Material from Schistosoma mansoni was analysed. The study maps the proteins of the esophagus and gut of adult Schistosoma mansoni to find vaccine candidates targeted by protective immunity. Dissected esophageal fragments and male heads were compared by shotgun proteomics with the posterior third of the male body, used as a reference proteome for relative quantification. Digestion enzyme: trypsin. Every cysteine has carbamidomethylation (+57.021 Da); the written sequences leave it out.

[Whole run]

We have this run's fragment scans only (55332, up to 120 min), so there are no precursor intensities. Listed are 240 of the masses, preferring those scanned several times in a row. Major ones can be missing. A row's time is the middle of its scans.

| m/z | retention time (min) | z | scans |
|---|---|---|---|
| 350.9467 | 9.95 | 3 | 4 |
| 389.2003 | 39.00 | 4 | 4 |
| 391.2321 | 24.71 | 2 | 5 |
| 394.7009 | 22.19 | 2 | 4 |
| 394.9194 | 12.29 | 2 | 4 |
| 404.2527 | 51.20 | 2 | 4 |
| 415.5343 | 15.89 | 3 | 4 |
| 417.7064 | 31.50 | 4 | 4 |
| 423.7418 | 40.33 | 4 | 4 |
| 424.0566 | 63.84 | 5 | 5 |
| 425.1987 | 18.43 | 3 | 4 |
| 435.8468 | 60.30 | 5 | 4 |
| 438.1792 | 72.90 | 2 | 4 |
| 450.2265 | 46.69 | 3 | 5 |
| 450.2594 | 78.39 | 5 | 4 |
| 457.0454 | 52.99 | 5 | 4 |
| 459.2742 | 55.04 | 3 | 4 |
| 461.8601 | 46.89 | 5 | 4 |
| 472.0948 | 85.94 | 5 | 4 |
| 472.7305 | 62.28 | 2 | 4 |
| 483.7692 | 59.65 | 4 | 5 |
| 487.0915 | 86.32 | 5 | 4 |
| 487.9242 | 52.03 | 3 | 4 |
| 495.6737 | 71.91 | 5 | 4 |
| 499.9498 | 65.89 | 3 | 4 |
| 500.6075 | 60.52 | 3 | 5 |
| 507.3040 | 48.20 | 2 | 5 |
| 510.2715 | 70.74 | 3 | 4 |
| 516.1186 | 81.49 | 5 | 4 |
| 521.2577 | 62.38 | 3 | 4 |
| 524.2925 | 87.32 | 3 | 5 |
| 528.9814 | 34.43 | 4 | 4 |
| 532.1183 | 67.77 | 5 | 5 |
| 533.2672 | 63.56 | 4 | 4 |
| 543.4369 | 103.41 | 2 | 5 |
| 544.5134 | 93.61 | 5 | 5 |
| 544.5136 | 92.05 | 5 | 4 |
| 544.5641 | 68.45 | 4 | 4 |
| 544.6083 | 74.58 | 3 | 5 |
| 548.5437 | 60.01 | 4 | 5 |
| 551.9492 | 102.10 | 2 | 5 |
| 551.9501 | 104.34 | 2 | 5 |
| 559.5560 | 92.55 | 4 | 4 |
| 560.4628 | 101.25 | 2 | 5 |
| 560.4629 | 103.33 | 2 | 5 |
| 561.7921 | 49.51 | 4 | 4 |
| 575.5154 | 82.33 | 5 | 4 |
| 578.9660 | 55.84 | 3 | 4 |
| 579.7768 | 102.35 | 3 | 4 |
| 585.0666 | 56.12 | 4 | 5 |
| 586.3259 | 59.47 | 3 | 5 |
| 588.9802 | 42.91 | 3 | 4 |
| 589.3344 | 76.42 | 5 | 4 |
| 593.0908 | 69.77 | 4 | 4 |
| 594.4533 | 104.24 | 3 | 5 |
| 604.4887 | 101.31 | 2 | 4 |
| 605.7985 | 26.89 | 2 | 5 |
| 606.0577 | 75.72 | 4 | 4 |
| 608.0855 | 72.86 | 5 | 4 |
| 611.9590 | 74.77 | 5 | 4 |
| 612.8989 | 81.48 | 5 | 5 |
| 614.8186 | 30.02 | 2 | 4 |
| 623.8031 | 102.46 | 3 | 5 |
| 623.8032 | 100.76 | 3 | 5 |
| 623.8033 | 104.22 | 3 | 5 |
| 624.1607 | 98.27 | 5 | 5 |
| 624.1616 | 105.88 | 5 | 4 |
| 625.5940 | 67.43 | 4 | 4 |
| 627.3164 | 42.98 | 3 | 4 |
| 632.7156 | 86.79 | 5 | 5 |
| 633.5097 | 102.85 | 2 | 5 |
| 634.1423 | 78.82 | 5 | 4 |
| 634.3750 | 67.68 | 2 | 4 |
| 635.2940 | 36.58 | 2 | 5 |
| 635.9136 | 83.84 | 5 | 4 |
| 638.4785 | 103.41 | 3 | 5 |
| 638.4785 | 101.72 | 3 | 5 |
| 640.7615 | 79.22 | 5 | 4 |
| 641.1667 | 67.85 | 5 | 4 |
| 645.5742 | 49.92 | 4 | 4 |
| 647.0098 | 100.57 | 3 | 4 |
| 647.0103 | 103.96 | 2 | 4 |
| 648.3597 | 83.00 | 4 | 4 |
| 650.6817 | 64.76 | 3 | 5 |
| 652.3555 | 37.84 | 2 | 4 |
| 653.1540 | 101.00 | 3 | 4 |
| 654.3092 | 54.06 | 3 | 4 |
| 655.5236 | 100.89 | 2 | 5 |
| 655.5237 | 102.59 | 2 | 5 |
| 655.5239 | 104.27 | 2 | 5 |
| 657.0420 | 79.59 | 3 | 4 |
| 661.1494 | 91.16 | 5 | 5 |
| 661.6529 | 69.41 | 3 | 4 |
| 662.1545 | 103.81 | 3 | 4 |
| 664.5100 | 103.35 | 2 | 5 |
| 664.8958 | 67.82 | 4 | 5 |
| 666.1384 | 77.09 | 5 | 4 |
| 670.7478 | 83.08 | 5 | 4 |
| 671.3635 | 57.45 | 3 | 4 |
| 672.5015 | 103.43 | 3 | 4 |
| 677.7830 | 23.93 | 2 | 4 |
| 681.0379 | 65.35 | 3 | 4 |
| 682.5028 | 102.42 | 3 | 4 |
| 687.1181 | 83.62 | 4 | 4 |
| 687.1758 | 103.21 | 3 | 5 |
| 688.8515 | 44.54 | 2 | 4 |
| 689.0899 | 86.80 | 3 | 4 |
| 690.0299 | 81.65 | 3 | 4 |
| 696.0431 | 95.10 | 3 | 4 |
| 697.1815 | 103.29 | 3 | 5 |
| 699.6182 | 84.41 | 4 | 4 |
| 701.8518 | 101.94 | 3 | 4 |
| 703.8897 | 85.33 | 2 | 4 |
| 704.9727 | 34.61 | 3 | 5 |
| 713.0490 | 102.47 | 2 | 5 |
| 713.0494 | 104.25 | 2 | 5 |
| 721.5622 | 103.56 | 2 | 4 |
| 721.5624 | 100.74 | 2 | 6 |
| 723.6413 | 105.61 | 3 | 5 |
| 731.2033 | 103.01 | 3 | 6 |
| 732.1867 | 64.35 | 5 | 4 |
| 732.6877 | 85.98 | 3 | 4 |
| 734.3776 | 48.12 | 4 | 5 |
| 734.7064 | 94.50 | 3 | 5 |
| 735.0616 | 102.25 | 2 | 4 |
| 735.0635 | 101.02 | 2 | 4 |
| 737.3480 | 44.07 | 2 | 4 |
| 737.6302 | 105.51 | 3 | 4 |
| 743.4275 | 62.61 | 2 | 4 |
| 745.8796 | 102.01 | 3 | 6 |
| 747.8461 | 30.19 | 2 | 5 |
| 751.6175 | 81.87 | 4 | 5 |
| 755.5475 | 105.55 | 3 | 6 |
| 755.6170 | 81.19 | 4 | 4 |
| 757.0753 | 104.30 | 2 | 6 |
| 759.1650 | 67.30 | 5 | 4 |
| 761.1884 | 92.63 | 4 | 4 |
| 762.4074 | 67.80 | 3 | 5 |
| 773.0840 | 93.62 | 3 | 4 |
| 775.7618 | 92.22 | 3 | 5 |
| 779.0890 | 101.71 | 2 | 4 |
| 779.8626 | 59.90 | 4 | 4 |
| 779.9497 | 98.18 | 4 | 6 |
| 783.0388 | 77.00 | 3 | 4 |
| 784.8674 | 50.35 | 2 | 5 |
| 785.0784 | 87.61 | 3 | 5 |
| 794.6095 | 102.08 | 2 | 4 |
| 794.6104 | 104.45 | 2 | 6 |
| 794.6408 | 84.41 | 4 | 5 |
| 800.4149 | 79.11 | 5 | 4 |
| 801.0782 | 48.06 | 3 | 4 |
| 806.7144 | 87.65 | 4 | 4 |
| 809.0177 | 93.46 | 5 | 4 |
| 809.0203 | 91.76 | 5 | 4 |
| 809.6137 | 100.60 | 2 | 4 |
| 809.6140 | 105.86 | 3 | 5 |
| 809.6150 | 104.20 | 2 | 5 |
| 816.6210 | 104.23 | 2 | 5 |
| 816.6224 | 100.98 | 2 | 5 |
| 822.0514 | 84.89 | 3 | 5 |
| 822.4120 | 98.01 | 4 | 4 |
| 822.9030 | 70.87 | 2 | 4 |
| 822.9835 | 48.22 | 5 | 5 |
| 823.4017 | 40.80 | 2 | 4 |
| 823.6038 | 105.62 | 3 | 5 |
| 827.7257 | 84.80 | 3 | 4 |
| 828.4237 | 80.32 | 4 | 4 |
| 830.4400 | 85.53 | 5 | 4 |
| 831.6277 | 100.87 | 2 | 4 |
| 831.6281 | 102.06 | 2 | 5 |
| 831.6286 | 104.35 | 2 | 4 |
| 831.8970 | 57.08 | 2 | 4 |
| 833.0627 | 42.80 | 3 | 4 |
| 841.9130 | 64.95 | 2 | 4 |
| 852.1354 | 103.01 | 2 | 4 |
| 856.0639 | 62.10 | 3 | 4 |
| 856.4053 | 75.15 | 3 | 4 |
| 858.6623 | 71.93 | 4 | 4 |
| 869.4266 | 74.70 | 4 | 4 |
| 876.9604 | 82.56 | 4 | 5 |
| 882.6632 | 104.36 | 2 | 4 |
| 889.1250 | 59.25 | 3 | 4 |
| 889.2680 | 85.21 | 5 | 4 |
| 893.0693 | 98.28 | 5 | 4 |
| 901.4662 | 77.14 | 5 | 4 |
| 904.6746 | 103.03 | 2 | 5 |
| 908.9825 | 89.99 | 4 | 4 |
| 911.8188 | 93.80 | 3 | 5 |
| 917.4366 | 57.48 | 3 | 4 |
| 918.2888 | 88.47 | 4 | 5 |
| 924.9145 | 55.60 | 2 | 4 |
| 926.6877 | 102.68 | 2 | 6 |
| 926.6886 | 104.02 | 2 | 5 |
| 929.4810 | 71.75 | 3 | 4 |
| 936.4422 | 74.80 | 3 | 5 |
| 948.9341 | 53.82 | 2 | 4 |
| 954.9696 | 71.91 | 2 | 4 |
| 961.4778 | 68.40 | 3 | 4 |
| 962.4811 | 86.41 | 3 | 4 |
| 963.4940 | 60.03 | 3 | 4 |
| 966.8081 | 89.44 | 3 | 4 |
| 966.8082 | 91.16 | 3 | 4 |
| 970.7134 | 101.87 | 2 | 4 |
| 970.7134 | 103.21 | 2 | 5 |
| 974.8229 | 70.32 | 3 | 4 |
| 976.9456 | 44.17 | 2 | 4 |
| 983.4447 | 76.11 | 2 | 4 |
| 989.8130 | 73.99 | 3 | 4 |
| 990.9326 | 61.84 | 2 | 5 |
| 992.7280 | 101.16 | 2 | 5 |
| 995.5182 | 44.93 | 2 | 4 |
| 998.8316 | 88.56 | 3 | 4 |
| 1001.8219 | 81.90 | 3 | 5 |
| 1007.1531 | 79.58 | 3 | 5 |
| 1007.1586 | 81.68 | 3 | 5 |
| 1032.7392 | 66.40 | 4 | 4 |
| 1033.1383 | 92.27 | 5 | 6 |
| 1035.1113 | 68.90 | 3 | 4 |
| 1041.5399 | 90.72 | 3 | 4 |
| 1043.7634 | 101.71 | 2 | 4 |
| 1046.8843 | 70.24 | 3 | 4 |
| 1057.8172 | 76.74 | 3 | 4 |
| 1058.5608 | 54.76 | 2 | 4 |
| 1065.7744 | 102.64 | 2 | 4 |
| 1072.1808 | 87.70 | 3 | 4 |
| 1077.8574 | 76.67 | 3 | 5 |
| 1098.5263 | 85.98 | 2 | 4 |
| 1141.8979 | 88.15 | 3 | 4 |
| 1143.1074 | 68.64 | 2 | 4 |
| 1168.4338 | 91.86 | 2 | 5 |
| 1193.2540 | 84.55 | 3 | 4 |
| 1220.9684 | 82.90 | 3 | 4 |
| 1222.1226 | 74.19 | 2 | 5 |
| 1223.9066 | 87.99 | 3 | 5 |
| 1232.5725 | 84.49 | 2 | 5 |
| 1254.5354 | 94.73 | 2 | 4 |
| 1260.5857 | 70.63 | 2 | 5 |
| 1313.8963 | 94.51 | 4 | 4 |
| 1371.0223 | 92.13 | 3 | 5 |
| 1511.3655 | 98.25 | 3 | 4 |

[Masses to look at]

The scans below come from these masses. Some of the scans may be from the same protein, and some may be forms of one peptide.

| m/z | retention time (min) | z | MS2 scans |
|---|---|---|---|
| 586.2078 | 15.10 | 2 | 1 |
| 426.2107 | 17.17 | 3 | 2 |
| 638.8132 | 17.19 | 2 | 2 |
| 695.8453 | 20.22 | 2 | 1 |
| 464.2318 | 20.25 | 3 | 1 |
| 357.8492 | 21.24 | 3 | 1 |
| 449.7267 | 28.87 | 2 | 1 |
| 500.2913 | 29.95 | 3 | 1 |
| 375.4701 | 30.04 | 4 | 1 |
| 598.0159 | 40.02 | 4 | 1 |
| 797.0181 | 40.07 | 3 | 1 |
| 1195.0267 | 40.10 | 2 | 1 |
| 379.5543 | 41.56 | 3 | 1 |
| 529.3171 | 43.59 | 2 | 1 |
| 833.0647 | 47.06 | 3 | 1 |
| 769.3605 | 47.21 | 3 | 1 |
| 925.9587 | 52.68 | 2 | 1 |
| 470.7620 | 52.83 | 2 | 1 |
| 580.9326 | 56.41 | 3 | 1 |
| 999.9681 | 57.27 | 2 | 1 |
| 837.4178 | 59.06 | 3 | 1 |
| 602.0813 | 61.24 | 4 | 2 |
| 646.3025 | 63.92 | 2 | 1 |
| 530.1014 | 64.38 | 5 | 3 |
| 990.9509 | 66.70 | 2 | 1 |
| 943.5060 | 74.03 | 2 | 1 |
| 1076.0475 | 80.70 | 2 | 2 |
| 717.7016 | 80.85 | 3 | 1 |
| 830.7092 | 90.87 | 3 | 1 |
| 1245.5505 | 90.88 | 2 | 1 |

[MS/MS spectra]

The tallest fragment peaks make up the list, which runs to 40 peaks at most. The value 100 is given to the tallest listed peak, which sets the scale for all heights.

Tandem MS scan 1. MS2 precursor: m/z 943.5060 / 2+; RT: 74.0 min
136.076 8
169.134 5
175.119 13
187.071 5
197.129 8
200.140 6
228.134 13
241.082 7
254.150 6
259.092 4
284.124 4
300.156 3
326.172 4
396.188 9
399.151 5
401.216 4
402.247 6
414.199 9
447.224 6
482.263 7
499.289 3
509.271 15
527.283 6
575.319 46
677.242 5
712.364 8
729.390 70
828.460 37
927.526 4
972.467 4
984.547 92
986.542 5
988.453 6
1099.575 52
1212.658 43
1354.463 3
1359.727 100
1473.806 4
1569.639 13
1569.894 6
Rank 1: EGINIFLDGVVPTENLR [firm]
Protein: ATP-binding cassette, sub-family E (Oabp),member, putative (A0A3Q0KKN9)
Explained peaks: 169.13 internal VP-CO, 175.12 y1, 187.07 b2, 197.13 internal VP, 200.14 internal IN-CO, 228.13 internal IN, 300.16 b3, 396.19 b4-H2O, 402.25 y3, 414.20 b4, 499.29 a5, 509.27 b5-H2O, 527.28 b5, 712.36 y6-NH3, 729.39 y6, 828.46 y7, 927.53 y8, 984.55 y9, 1099.58 y10, 1212.66 y11, 1359.73 y12

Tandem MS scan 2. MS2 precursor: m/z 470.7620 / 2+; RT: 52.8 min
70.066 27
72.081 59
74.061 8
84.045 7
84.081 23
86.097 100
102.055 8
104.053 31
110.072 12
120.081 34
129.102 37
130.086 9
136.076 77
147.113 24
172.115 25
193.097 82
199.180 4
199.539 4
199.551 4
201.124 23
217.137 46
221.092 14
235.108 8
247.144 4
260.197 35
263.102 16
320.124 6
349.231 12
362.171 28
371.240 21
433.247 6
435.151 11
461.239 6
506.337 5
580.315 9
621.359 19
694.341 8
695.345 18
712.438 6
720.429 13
Rank 1: GYVDFVIK [firm]
Protein: NADH-cytochrome b5 reductase (G4LXR9)
Explained peaks: 72.08 Imm-V, 84.08 Imm-K-NH3, 86.10 Imm-L/I, 120.08 Imm-F, 129.10 y1-H2O, 130.09 y1-NH3, 136.08 Imm-Y, 147.11 y1, 193.10 a2, 221.09 b2, 235.11 internal DF-CO, 247.14 internal FV, 260.20 y2, 263.10 internal DF, 362.17 internal VDF, 433.25 y7-H2O++, 461.24 internal VDFV, 506.34 y4, 621.36 y5, 720.43 y6

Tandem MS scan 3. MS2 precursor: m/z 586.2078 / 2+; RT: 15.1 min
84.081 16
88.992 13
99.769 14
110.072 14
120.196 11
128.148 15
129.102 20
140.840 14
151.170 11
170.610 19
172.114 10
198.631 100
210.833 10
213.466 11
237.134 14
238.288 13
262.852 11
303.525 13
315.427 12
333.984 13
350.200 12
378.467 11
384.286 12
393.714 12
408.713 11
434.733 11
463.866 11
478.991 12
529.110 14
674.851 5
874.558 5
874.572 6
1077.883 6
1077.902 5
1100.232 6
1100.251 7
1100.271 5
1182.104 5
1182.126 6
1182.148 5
Rank 1: no peptide assigned

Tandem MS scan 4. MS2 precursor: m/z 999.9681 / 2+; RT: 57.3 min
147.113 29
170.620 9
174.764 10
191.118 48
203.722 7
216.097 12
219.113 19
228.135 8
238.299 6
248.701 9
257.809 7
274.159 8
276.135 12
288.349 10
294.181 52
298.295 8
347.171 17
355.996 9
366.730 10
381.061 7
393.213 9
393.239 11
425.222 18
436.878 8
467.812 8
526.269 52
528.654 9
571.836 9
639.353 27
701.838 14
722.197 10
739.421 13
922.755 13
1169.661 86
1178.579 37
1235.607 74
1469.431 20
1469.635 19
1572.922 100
Rank 1: AFQSTNDGPNNDVITMFK [firm]
Protein: lysophospholipase (A0A3Q0KSZ8)
Explained peaks: 147.11 y1, 191.12 a2, 216.10 internal QS, 219.11 b2, 276.14 internal FQ, 294.18 y2, 347.17 b3, 425.22 y3, 526.27 y4, 639.35 y5, 1178.58 y10, 1235.61 y11

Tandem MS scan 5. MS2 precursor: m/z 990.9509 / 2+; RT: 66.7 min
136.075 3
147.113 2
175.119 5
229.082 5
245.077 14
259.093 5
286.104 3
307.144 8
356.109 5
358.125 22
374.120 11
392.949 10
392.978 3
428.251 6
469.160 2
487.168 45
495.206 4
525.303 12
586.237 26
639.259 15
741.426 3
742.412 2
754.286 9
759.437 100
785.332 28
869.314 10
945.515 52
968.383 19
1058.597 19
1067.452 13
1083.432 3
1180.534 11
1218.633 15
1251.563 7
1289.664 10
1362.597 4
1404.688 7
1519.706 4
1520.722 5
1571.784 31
Rank 1: TSDSADDACLWPSSLLSR [good]
Protein: Multivesicular body subunit 12A (A0A3Q0KEF9)
Explained peaks: 175.12 y1, 286.10 b3-H2O, 741.43 y7-H2O, 742.41 y7-NH3, 759.44 y7, 945.52 y8, 1058.60 y9, 1218.63 y10, 1289.66 y11, 1404.69 y12, 1519.71 y13, 1520.72 y13 isotope

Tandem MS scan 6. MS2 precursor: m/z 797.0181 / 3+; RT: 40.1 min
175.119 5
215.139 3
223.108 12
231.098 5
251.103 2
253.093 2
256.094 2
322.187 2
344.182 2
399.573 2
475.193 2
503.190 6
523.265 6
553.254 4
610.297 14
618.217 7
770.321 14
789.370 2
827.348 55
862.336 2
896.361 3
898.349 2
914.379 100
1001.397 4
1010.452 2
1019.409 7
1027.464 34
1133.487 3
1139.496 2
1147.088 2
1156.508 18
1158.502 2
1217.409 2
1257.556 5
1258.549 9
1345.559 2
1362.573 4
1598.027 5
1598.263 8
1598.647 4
Rank 1: SYDHDKDGTLTELSGCSSNFR [firm]
Protein: Vesicular integral-membrane protein vip36 (Mannose-binding lectin 2)-related (G4M103)
Explained peaks: 175.12 y1, 215.14 internal TL, 223.11 a2, 231.10 internal TE, 251.10 b2, 253.09 internal DH, 322.19 y2, 344.18 internal LTE, 475.19 a4, 503.19 b4, 523.27 y4, 610.30 y5, 618.22 b5, 770.32 y6, 827.35 y7, 896.36 y8-H2O, 914.38 y8, 1001.40 b9-H2O, 1019.41 b9, 1027.46 y9, 1156.51 y10, 1257.56 y11, 1345.56 b12-NH3, 1362.57 b12

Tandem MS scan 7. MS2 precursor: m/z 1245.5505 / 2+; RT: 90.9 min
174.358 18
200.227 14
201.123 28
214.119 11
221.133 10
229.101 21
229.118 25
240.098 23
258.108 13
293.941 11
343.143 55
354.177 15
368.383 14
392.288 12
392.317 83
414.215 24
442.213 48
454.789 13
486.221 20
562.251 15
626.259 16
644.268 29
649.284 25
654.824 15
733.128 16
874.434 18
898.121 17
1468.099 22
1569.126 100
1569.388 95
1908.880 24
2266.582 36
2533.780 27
Rank 1: DIEQYYSTQIDEMPMNVSDLV [tentative]
Protein: RNA helicase (G4VEF4), if the peptide is right
Explained peaks: 201.12 a2, 229.12 b2, 486.22 b4, 649.28 b5, 874.43 y8

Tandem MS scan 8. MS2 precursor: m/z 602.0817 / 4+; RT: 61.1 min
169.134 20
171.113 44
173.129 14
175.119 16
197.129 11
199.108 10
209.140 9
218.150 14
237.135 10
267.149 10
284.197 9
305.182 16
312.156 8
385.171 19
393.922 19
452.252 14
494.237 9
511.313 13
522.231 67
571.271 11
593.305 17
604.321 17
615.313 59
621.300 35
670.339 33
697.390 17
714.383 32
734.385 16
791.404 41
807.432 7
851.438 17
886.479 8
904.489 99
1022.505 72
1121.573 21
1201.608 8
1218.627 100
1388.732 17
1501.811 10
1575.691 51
Rank 1: LGLPTADHVLGLPVGNHVYFSAK [firm]
Protein: NADH-cytochrome b5 reductase (G4LXR9)
Explained peaks: 169.13 internal PV-CO, 171.11 b2, 197.13 internal PV, 199.11 internal PT, 209.14 internal HV-CO, 218.15 y2, 237.14 internal HV, 284.20 b3, 305.18 y3, 385.17 internal PTAD, 452.25 y4, 522.23 internal PTADH, 604.32 internal PVGNHV, 615.31 y5, 621.30 internal PTADHV, 714.38 y6, 851.44 y7, 886.48 b9-H2O, 904.49 b9, 1022.51 y9, 1121.57 y10, 1201.61 y11-NH3, 1218.63 y11, 1388.73 y13, 1501.81 y14

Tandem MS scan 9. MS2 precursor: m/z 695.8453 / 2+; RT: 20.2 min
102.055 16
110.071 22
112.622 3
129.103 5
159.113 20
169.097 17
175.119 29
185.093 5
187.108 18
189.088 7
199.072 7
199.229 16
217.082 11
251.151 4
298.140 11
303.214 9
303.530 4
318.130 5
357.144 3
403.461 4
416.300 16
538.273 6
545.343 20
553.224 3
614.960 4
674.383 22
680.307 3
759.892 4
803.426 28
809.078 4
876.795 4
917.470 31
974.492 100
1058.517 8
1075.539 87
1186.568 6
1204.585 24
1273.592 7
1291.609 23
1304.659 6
Rank 1: VSETGNEEELKR [firm]
Protein: ATP-binding cassette, sub-family E (Oabp),member, putative (A0A3Q0KKN9)
Explained peaks: 102.06 Imm-E, 159.11 a2, 169.10 b2-H2O, 175.12 y1, 187.11 b2, 189.09 internal SE-CO, 199.07 internal SE-H2O, 217.08 internal SE, 298.14 b3-H2O, 303.21 y2, 318.13 internal SET, 416.30 y3, 538.27 y9++, 545.34 y4, 674.38 y5, 803.43 y6, 917.47 y7, 974.49 y8, 1058.52 y9-NH3, 1075.54 y9, 1186.57 y10-H2O, 1204.59 y10, 1273.59 y11-H2O, 1291.61 y11

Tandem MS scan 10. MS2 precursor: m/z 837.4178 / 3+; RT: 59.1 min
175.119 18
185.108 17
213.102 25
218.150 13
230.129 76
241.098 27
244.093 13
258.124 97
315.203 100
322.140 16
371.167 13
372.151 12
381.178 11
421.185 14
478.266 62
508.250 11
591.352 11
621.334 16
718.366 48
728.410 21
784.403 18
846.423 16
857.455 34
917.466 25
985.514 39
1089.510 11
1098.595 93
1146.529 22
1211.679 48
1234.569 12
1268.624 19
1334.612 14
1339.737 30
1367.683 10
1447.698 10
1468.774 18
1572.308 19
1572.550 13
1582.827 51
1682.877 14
Rank 1: WAYSTGYVNEQILQEHIYPAK [firm]
Protein: NADH-cytochrome b5 reductase (G4LXR9)
Explained peaks: 218.15 y2, 230.13 a2, 244.09 internal NE, 258.12 b2, 315.20 y3, 322.14 internal AYS, 372.15 internal NEQ, 421.19 b3, 478.27 y4, 508.25 internal LQEH, 591.35 y5, 728.41 y6, 857.46 y7, 985.51 y8, 1089.51 b18-H2O++, 1098.60 y9, 1211.68 y10, 1339.74 y11, 1468.77 y12, 1582.83 y13
Probable second peptide in the scan: GQFTGECIAVLTSGGDAQGMNAAVR (3+, m/z 837.40): 175.12 y1, 718.37 y7, 846.42 y8, 917.47 y9, 1146.53 y12, 1334.61 y14, 1447.70 y15

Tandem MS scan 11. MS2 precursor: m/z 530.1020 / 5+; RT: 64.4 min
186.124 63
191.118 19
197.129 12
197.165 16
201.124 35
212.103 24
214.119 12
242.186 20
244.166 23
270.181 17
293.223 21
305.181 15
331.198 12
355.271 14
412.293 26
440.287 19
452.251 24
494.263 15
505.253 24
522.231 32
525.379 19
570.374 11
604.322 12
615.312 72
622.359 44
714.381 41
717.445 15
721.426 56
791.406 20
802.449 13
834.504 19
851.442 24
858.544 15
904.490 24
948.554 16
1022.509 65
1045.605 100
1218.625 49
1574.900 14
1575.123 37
Compared with scan 8, this peptide measures about 241.18 Da heavier. Shared peaks include scan 8's y3, y4, y5, y6, y7, y9 and y11. Moved by the same mass: that scan's b2 to 412.29 (b4 here), b3 to 525.38 (b5 here).
Rank 1: LKLGLPTADHVLGLPVGNHVYFSAK [good]
Protein: NADH-cytochrome b5 reductase (G4LXR9)
Explained peaks: 201.12 y2-NH3, 242.19 b2, 270.18 internal VLG, 305.18 y3, 355.27 b3, 412.29 b4, 452.25 y4, 505.25 internal PVGNH, 522.23 internal PTADH, 525.38 b5, 604.32 internal PVGNHV, 615.31 y5, 714.38 y6, 802.45 y23+++, 851.44 y7, 1022.51 y9, 1218.63 y11

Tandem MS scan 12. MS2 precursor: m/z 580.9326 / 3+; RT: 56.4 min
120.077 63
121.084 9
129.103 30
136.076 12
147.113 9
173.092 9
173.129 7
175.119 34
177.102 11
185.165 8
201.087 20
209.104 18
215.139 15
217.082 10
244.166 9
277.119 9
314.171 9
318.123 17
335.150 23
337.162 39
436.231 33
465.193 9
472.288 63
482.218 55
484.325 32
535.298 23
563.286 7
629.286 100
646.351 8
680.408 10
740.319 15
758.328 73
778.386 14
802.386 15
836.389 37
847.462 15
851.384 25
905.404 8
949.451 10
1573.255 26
Rank 1: AHQVVEDGFEFFCR [firm]
Protein: Serine/threonine-protein phosphatase (G4V7P4)
Explained peaks: 175.12 y1, 209.10 b2, 277.12 internal FE, 318.12 y2-NH3, 335.15 y2, 337.16 b3, 436.23 b4, 465.19 y3-NH3, 482.22 y3, 535.30 b5, 629.29 y4, 740.32 y5-H2O, 758.33 y5, 836.39 b8, 905.40 y6

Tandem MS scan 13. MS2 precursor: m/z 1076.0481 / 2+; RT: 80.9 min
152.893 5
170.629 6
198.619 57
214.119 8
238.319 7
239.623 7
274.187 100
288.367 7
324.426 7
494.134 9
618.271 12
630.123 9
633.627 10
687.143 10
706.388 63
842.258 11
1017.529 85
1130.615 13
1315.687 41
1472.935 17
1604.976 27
Rank 1: GGVMSQYLANLPVDGFIDVR [good]
Protein: NADH-cytochrome b5 reductase (G4LXR9)
Explained peaks: 214.12 b3, 274.19 y2, 706.39 y6, 1017.53 y9, 1130.62 y10, 1315.69 y12

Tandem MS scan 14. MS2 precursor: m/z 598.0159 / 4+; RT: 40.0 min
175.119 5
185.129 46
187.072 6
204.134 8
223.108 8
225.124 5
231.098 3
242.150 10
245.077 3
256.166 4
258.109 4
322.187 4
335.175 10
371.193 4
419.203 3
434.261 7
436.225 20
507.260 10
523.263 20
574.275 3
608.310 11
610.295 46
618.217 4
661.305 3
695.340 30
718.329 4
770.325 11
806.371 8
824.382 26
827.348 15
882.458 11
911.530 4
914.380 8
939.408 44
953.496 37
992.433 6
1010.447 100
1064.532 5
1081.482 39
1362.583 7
The same neutral mass as scan 6, in a different charge state and at about the same time. Recurring here: that scan's b12, y1, y2, y4, y5, y6, y7 and y8.
Rank 1: SYDHDKDGTLTELSGCSSNFR [firm]
Protein: Vesicular integral-membrane protein vip36 (Mannose-binding lectin 2)-related (G4M103)
Explained peaks: 175.12 y1, 223.11 a2, 231.10 internal TE, 322.19 y2, 419.20 y3-NH3, 523.26 y4, 610.30 y5, 618.22 b5, 770.33 y6, 827.35 y7, 914.38 y8, 1010.45 y9-NH3, 1362.58 b12

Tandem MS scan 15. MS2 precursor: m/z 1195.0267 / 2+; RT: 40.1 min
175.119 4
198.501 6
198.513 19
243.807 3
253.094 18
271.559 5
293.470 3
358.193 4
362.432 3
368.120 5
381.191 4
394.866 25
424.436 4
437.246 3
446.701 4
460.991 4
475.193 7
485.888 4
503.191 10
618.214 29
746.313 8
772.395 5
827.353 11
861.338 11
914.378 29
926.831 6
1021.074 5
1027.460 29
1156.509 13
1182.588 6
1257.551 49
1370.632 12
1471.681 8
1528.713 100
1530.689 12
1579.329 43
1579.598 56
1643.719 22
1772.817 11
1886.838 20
The same neutral mass as scan 14, at another charge and at about the same time. The peaks in common include scan 14's b5, y1, y7 and y8.
Rank 1: SYDHDKDGTLTELSGCSSNFR [firm]
Protein: Vesicular integral-membrane protein vip36 (Mannose-binding lectin 2)-related (G4M103)
Explained peaks: 175.12 y1, 253.09 internal DH, 368.12 internal DHD, 381.19 internal HDK, 475.19 a4, 503.19 b4, 618.21 b5, 746.31 b6, 827.35 y7, 861.34 b7, 914.38 y8, 1027.46 y9, 1156.51 y10, 1257.55 y11, 1370.63 y12, 1471.68 y13, 1528.71 y14, 1643.72 y15, 1886.84 y17

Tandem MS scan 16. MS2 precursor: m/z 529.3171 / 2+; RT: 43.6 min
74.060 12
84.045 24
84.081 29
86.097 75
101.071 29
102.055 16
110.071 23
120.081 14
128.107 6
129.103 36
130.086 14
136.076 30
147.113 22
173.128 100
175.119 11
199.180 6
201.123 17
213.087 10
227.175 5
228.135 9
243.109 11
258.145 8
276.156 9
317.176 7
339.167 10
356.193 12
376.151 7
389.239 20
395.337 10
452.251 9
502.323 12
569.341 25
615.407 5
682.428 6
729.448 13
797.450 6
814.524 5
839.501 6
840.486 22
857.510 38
Rank 1: TVQNLLLEK [firm]
Protein: ATP-binding cassette, sub-family E (Oabp),member, putative (A0A3Q0KKN9)
Explained peaks: 74.06 a1, 84.05 Imm-E-H2O, 84.08 Imm-K-NH3, 86.10 Imm-L/I, 101.07 Imm-Q, 102.06 Imm-E, 129.10 y1-H2O, 130.09 y1-NH3, 147.11 y1, 173.13 a2, 199.18 internal LL-CO, 201.12 b2, 227.18 internal LL, 228.14 internal VQ, 243.11 internal QN, 258.15 y2-H2O, 276.16 y2, 356.19 internal QNL, 389.24 y3, 502.32 y4, 615.41 y5, 729.45 y6, 839.50 y7-H2O, 840.49 y7-NH3, 857.51 y7

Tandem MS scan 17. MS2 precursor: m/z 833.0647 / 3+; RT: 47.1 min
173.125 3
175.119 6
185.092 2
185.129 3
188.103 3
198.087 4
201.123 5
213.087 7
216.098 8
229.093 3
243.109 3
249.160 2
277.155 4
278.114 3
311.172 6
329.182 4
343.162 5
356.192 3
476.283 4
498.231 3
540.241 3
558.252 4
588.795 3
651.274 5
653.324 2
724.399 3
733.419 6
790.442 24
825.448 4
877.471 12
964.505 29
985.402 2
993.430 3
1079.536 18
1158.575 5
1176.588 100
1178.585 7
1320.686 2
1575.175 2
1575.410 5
Rank 1: NTINDISTYNNAPDSSGGSITTVR [good]
Protein: lysophospholipase (A0A3Q0KSZ8)
Explained peaks: 175.12 y1, 185.09 internal PD-CO, 188.10 a2, 198.09 b2-H2O, 201.12 internal IS, 213.09 internal PD, 216.10 b2, 229.09 internal NN, 278.11 internal YN, 311.17 b3-H2O, 329.18 b3, 343.16 internal IND, 476.28 y4, 540.24 b5-H2O, 558.25 b5, 588.80 y12++, 653.32 b6-H2O, 733.42 y7, 790.44 y8, 877.47 y9, 964.51 y10, 1079.54 y11, 1158.58 y12-H2O, 1176.59 y12

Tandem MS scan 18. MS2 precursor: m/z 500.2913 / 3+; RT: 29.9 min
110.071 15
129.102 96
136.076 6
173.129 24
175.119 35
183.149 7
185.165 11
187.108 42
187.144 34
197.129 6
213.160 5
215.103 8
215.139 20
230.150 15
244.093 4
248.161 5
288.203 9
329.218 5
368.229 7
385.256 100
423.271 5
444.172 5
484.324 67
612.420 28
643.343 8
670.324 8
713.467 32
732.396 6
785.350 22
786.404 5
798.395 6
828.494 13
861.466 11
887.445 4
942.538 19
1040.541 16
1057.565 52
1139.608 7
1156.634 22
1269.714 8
Rank 1: KTLVDNDTKVPLR [firm]
Protein: NADH-cytochrome b5 reductase (G4LXR9)
Explained peaks: 175.12 y1, 185.17 internal LV-CO, 187.11 internal VD-CO, 187.14 internal TL-CO, 197.13 internal VP, 213.16 internal LV, 215.10 internal VD, 215.14 internal TL, 230.15 b2, 288.20 y2, 329.22 internal TKV, 368.23 y3-NH3, 385.26 y3, 444.17 internal VDND, 484.32 y4, 612.42 y5, 713.47 y6, 786.40 b7, 828.49 y7, 887.45 b8, 942.54 y8, 1040.54 y9-NH3, 1057.57 y9, 1139.61 y10-NH3, 1156.63 y10, 1269.71 y11

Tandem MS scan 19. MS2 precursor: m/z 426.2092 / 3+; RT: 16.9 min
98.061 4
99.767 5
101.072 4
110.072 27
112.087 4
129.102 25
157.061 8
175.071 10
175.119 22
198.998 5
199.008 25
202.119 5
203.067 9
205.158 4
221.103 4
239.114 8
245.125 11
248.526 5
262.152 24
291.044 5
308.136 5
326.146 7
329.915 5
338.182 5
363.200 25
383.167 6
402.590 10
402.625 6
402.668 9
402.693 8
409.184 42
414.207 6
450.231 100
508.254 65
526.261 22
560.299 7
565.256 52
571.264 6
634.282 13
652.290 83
Rank 1: STHTVVSDSTSR [firm]
Protein: lysophospholipase (A0A3Q0KSZ8)
Explained peaks: 110.07 Imm-H, 112.09 Imm-R-NH3, 175.07 internal SD-CO, 175.12 y1, 203.07 internal SD, 221.10 internal TH-H2O, 239.11 internal TH, 245.13 y2-NH3, 262.15 y2, 308.14 b3-H2O, 326.15 b3, 338.18 internal HTV, 363.20 y3, 409.18 b4-H2O, 450.23 y4, 508.25 b5-H2O, 526.26 b5, 565.26 y5, 634.28 y6-H2O, 652.29 y6

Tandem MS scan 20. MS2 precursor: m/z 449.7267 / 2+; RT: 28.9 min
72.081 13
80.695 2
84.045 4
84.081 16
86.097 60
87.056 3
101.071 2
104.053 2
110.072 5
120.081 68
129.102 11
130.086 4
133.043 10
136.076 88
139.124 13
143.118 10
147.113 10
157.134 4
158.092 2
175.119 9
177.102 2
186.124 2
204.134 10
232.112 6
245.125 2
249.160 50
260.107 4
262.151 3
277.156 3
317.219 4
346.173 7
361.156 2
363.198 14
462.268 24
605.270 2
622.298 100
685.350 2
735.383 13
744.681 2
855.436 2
Rank 1: YLCVTSR [firm]
Protein: Serine/threonine-protein phosphatase (G4V7P4)
Explained peaks: 72.08 Imm-V, 86.10 Imm-L/I, 133.04 Imm-C(cam), 136.08 Imm-Y, 158.09 y1-NH3, 175.12 y1, 232.11 internal CV-CO, 245.13 y2-NH3, 249.16 a2, 260.11 internal CV, 262.15 y2, 277.16 b2, 346.17 y3-NH3, 361.16 internal CVT, 363.20 y3, 462.27 y4, 605.27 y5-NH3, 622.30 y5, 735.38 y6

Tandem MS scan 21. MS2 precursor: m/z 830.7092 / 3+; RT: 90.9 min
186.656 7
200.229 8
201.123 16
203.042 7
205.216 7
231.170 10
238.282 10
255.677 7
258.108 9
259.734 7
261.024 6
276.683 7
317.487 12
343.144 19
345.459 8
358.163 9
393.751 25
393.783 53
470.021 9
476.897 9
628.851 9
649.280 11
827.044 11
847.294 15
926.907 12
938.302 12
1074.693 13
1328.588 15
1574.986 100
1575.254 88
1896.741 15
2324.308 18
Rank 1: DIEQYYSTQIDEMPMNVSDLV [tentative]
Protein: RNA helicase (G4VEF4), if the peptide is right
Explained peaks: 201.12 a2, 231.17 y2, 358.16 b3, 649.28 b5

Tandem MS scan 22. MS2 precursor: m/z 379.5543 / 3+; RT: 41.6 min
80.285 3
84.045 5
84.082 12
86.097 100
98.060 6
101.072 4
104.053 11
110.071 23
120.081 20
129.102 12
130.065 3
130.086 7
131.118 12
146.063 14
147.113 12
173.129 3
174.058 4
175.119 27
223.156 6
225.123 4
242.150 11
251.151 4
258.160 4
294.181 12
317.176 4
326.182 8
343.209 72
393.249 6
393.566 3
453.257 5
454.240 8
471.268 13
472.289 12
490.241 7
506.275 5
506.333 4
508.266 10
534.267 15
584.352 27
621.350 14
Rank 1: FRETPLVFK [good]
Protein: ATP-binding cassette, sub-family E (Oabp),member, putative (A0A3Q0KKN9)
Explained peaks: 84.05 Imm-E-H2O, 84.08 Imm-K-NH3, 86.10 Imm-L/I, 120.08 Imm-F, 129.10 y1-H2O, 130.09 y1-NH3, 147.11 y1, 294.18 y2, 393.25 y3, 506.28 a4, 506.33 y4, 534.27 b4

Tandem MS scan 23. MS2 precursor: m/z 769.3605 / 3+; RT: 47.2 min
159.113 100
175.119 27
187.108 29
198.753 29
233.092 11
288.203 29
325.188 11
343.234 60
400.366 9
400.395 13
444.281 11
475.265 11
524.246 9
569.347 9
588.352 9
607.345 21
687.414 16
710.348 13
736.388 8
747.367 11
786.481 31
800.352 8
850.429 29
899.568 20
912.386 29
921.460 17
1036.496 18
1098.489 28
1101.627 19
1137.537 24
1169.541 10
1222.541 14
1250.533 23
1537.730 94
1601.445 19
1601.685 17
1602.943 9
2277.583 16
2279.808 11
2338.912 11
Rank 1: SVADSHLCLDATDANEYTPVK [firm]
Protein: Polypeptide N-acetylgalactosaminyltransferase (A0A3Q0KGC3)
Explained peaks: 159.11 a2, 187.11 b2, 343.23 y3, 444.28 y4, 607.35 y5, 710.35 b7, 736.39 y6, 850.43 y7, 921.46 y8, 1036.50 y9, 1098.49 b10, 1137.54 y10
Probable second peptide in the scan: YSANSDIVVITAGAR (2+, m/z 768.91): 175.12 y1, 475.27 y5, 687.41 y7, 786.48 y8, 899.57 y9, 1101.63 y11

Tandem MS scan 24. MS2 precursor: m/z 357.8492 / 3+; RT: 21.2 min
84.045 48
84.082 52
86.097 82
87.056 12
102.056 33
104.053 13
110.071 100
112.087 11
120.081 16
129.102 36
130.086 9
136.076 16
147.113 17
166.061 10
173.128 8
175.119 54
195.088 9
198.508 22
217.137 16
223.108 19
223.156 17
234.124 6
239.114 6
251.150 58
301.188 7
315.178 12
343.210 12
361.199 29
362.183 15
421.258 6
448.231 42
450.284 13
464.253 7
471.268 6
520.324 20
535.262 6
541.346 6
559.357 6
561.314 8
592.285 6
Rank 1: IHTQGSSWR [firm]
Protein: lysophospholipase (A0A3Q0KSZ8)
Explained peaks: 84.05 Imm-Q-NH3, 86.10 Imm-L/I, 110.07 Imm-H, 112.09 Imm-R-NH3, 175.12 y1, 223.16 a2, 239.11 internal HT, 251.15 b2, 361.20 y2, 448.23 y3, 535.26 y4, 592.29 y5

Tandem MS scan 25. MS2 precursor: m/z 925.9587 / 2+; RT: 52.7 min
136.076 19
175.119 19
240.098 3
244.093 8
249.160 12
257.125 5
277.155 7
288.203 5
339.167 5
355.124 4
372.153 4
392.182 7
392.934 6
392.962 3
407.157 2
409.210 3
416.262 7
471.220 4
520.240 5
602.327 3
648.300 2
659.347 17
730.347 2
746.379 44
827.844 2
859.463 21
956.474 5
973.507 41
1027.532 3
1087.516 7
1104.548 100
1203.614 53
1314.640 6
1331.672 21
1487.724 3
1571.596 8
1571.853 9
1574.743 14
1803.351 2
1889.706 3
Rank 1: LYDQQVMNLSGGELQR [firm]
Protein: ATP-binding cassette, sub-family E (Oabp),member, putative (A0A3Q0KKN9)
Explained peaks: 136.08 Imm-Y, 175.12 y1, 244.09 internal DQ, 249.16 a2, 257.13 internal QQ, 277.16 b2, 372.15 internal DQQ, 392.18 b3, 407.16 internal YDQ, 416.26 y3, 471.22 internal DQQV, 520.24 b4, 602.33 y5, 648.30 b5, 659.35 y6, 730.35 b6-NH3, 746.38 y7, 859.46 y8, 956.47 y9-NH3, 973.51 y9, 1087.52 b9-H2O, 1104.55 y10, 1203.61 y11, 1314.64 y12-NH3, 1331.67 y12

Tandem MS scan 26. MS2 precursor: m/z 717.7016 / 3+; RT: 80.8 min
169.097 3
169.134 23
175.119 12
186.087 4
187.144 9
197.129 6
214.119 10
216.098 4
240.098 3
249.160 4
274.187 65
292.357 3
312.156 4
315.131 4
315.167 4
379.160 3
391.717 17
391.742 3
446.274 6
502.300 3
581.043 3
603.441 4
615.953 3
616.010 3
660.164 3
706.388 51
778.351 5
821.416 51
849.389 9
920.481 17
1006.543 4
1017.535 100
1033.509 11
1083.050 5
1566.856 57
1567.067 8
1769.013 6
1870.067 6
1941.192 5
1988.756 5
Same neutral mass as scan 13, in a different charge state and at about the same time. The peaks in common include scan 13's b3, y2, y6 and y9.
Rank 1: GGVMSQYLANLPVDGFIDVR [good]
Protein: NADH-cytochrome b5 reductase (G4LXR9)
Explained peaks: 169.13 internal PV-CO, 175.12 y1, 186.09 internal AN, 197.13 internal PV, 214.12 b3, 216.10 internal SQ, 274.19 y2, 312.16 internal PVD, 379.16 internal SQY, 502.30 y4, 706.39 y6, 821.42 y7, 920.48 y8, 1017.54 y9

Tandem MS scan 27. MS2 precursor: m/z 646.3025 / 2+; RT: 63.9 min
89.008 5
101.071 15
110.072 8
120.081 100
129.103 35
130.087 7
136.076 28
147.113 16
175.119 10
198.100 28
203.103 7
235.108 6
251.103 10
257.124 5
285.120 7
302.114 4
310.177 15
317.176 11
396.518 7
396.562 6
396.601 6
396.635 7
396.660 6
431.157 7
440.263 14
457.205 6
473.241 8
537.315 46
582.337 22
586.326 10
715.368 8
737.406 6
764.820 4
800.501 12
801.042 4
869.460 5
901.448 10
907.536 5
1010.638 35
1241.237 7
Rank 1: GAFDWELYYK [firm]
Protein: Polypeptide N-acetylgalactosaminyltransferase (A0A3Q0KGC3)
Explained peaks: 101.07 a2, 120.08 Imm-F, 129.10 y1-H2O, 130.09 y1-NH3, 136.08 Imm-Y, 147.11 y1, 310.18 y2, 431.16 internal DWE, 473.24 y3, 586.33 y4, 715.37 y5, 901.45 y6

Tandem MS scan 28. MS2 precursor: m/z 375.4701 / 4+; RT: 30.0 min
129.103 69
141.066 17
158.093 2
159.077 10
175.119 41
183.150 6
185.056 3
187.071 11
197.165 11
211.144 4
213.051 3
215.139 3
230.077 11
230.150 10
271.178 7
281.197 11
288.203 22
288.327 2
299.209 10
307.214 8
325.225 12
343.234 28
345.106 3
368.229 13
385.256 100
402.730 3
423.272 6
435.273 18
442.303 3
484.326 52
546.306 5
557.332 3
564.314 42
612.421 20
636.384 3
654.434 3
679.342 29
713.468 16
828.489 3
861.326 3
Same neutral mass as scan 18, in a different charge state and at about the same time. Shared peaks include scan 18's b2, y1, y2, y3, y4, y5, y6 and y7.
Rank 1: KTLVDNDTKVPLR [firm]
Protein: NADH-cytochrome b5 reductase (G4LXR9)
Explained peaks: 158.09 y1-NH3, 175.12 y1, 183.15 internal PL-CO, 211.14 internal PL, 215.14 internal TL, 230.08 internal DN, 230.15 b2, 271.18 y2-NH3, 288.20 y2, 325.23 b3-H2O, 343.23 b3, 345.11 internal DND, 368.23 y3-NH3, 385.26 y3, 442.30 b4, 484.33 y4, 557.33 b5, 612.42 y5, 713.47 y6, 828.49 y7

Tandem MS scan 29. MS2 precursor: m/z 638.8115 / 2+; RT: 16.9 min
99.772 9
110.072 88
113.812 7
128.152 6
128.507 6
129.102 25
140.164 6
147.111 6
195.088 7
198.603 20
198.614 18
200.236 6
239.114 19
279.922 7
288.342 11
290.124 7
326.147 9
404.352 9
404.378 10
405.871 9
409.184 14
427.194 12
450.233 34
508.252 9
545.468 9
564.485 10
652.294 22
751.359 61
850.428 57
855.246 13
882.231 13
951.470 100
The same neutral mass as scan 19, at another charge and at about the same time. Shared peaks include scan 19's b3, y4 and y6.
Rank 1: STHTVVSDSTSR [good]
Protein: lysophospholipase (A0A3Q0KSZ8)
Explained peaks: 110.07 Imm-H, 239.11 internal TH, 326.15 b3, 409.18 b4-H2O, 427.19 b4, 450.23 y4, 508.25 b5-H2O, 652.29 y6, 751.36 y7, 850.43 y8, 951.47 y9

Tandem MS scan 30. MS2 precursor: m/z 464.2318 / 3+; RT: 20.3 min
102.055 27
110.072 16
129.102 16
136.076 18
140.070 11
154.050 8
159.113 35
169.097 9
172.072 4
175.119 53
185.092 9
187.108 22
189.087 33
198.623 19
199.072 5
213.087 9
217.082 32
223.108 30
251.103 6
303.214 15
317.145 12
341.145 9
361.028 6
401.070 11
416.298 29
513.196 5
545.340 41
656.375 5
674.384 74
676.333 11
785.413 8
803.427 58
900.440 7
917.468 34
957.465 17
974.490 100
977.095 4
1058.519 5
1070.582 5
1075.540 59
Same neutral mass as scan 9, in a different charge state and at about the same time. Shared peaks include scan 9's y2, y3, y4, y5, y6, y7, y8 and y9.
Rank 1: VSETGNEEELKR [firm]
Protein: ATP-binding cassette, sub-family E (Oabp),member, putative (A0A3Q0KKN9)
Explained peaks: 102.06 Imm-E, 159.11 a2, 169.10 b2-H2O, 172.07 internal GN, 175.12 y1, 187.11 b2, 189.09 internal SE-CO, 199.07 internal SE-H2O, 217.08 internal SE, 303.21 y2, 416.30 y3, 545.34 y4, 656.38 y5-H2O, 674.38 y5, 785.41 y6-H2O, 803.43 y6, 900.44 y7-NH3, 917.47 y7, 957.47 y8-NH3, 974.49 y8, 1058.52 y9-NH3, 1075.54 y9

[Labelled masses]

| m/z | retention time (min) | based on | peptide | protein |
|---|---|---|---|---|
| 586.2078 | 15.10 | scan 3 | unassigned | - |
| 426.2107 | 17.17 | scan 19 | STHTVVSDSTSR | lysophospholipase (A0A3Q0KSZ8) |
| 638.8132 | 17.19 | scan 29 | STHTVVSDSTSR | lysophospholipase (A0A3Q0KSZ8) |
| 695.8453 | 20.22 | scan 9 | VSETGNEEELKR | ATP-binding cassette, sub-family E (Oabp),member, putative (A0A3Q0KKN9) |
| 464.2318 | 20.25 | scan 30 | VSETGNEEELKR | ATP-binding cassette, sub-family E (Oabp),member, putative (A0A3Q0KKN9) |
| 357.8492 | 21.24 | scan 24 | IHTQGSSWR | lysophospholipase (A0A3Q0KSZ8) |
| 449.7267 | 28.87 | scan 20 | YLCVTSR | Serine/threonine-protein phosphatase (G4V7P4) |
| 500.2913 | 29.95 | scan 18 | KTLVDNDTKVPLR | NADH-cytochrome b5 reductase (G4LXR9) |
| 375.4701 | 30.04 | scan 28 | KTLVDNDTKVPLR | NADH-cytochrome b5 reductase (G4LXR9) |
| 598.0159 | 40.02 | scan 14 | SYDHDKDGTLTELSGCSSNFR | Vesicular integral-membrane protein vip36 (Mannose-binding lectin 2)-related (G4M103) |
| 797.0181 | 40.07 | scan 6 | SYDHDKDGTLTELSGCSSNFR | Vesicular integral-membrane protein vip36 (Mannose-binding lectin 2)-related (G4M103) |
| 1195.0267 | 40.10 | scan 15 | SYDHDKDGTLTELSGCSSNFR | Vesicular integral-membrane protein vip36 (Mannose-binding lectin 2)-related (G4M103) |
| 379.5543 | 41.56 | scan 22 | FRETPLVFK | ATP-binding cassette, sub-family E (Oabp),member, putative (A0A3Q0KKN9) |
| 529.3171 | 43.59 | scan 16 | TVQNLLLEK | ATP-binding cassette, sub-family E (Oabp),member, putative (A0A3Q0KKN9) |
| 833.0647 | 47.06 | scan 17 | NTINDISTYNNAPDSSGGSITTVR | lysophospholipase (A0A3Q0KSZ8) |
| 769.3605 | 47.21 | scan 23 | SVADSHLCLDATDANEYTPVK | Polypeptide N-acetylgalactosaminyltransferase (A0A3Q0KGC3) |
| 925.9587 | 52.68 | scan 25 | LYDQQVMNLSGGELQR | ATP-binding cassette, sub-family E (Oabp),member, putative (A0A3Q0KKN9) |
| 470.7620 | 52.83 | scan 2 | GYVDFVIK | NADH-cytochrome b5 reductase (G4LXR9) |
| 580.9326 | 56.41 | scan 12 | AHQVVEDGFEFFCR | Serine/threonine-protein phosphatase (G4V7P4) |
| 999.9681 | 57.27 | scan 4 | AFQSTNDGPNNDVITMFK | lysophospholipase (A0A3Q0KSZ8) |
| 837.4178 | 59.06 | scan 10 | WAYSTGYVNEQILQEHIYPAK | NADH-cytochrome b5 reductase (G4LXR9) |
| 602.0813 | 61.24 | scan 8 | LGLPTADHVLGLPVGNHVYFSAK | NADH-cytochrome b5 reductase (G4LXR9) |
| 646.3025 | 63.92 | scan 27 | GAFDWELYYK | Polypeptide N-acetylgalactosaminyltransferase (A0A3Q0KGC3) |
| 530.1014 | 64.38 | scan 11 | LKLGLPTADHVLGLPVGNHVYFSAK | NADH-cytochrome b5 reductase (G4LXR9) |
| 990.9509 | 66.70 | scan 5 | TSDSADDACLWPSSLLSR | Multivesicular body subunit 12A (A0A3Q0KEF9) |
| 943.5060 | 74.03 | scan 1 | EGINIFLDGVVPTENLR | ATP-binding cassette, sub-family E (Oabp),member, putative (A0A3Q0KKN9) |
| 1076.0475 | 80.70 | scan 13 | GGVMSQYLANLPVDGFIDVR | NADH-cytochrome b5 reductase (G4LXR9) |
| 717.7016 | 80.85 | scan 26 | GGVMSQYLANLPVDGFIDVR | NADH-cytochrome b5 reductase (G4LXR9) |
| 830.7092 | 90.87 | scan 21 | DIEQYYSTQIDEMPMNVSDLV (uncertain) | RNA helicase (G4VEF4), if the peptide is right |
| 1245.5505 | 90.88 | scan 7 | DIEQYYSTQIDEMPMNVSDLV (uncertain) | RNA helicase (G4VEF4), if the peptide is right |

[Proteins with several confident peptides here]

- Scans 1, 9, 16, 22, 25 and 30: 5 peptides of ATP-binding cassette, sub-family E (Oabp),member, putative (A0A3Q0KKN9). These scans cover residues 312-349, 428-436 and 459-474 of its 604 residues.
- Scans 2, 8, 10, 11, 13, 18, 26 and 28: 6 peptides of NADH-cytochrome b5 reductase (G4LXR9). These scans cover residues 37-49, 63-87, 107-114, 127-146 and 249-269 of its 304 residues.
- Scans 4, 17, 19, 24 and 29: 4 peptides of lysophospholipase (A0A3Q0KSZ8). These scans cover residues 567-584, 1140-1148, 1398-1421 and 1426-1437 of its 1715 residues.
- Scans 12 and 20: 2 peptides of Serine/threonine-protein phosphatase (G4V7P4). These scans cover residues 35-41 and 245-258 of its 322 residues.
- Scans 23 and 27: 2 peptides of Polypeptide N-acetylgalactosaminyltransferase (A0A3Q0KGC3). These scans cover residues 197-206 and 377-397 of its 514 residues.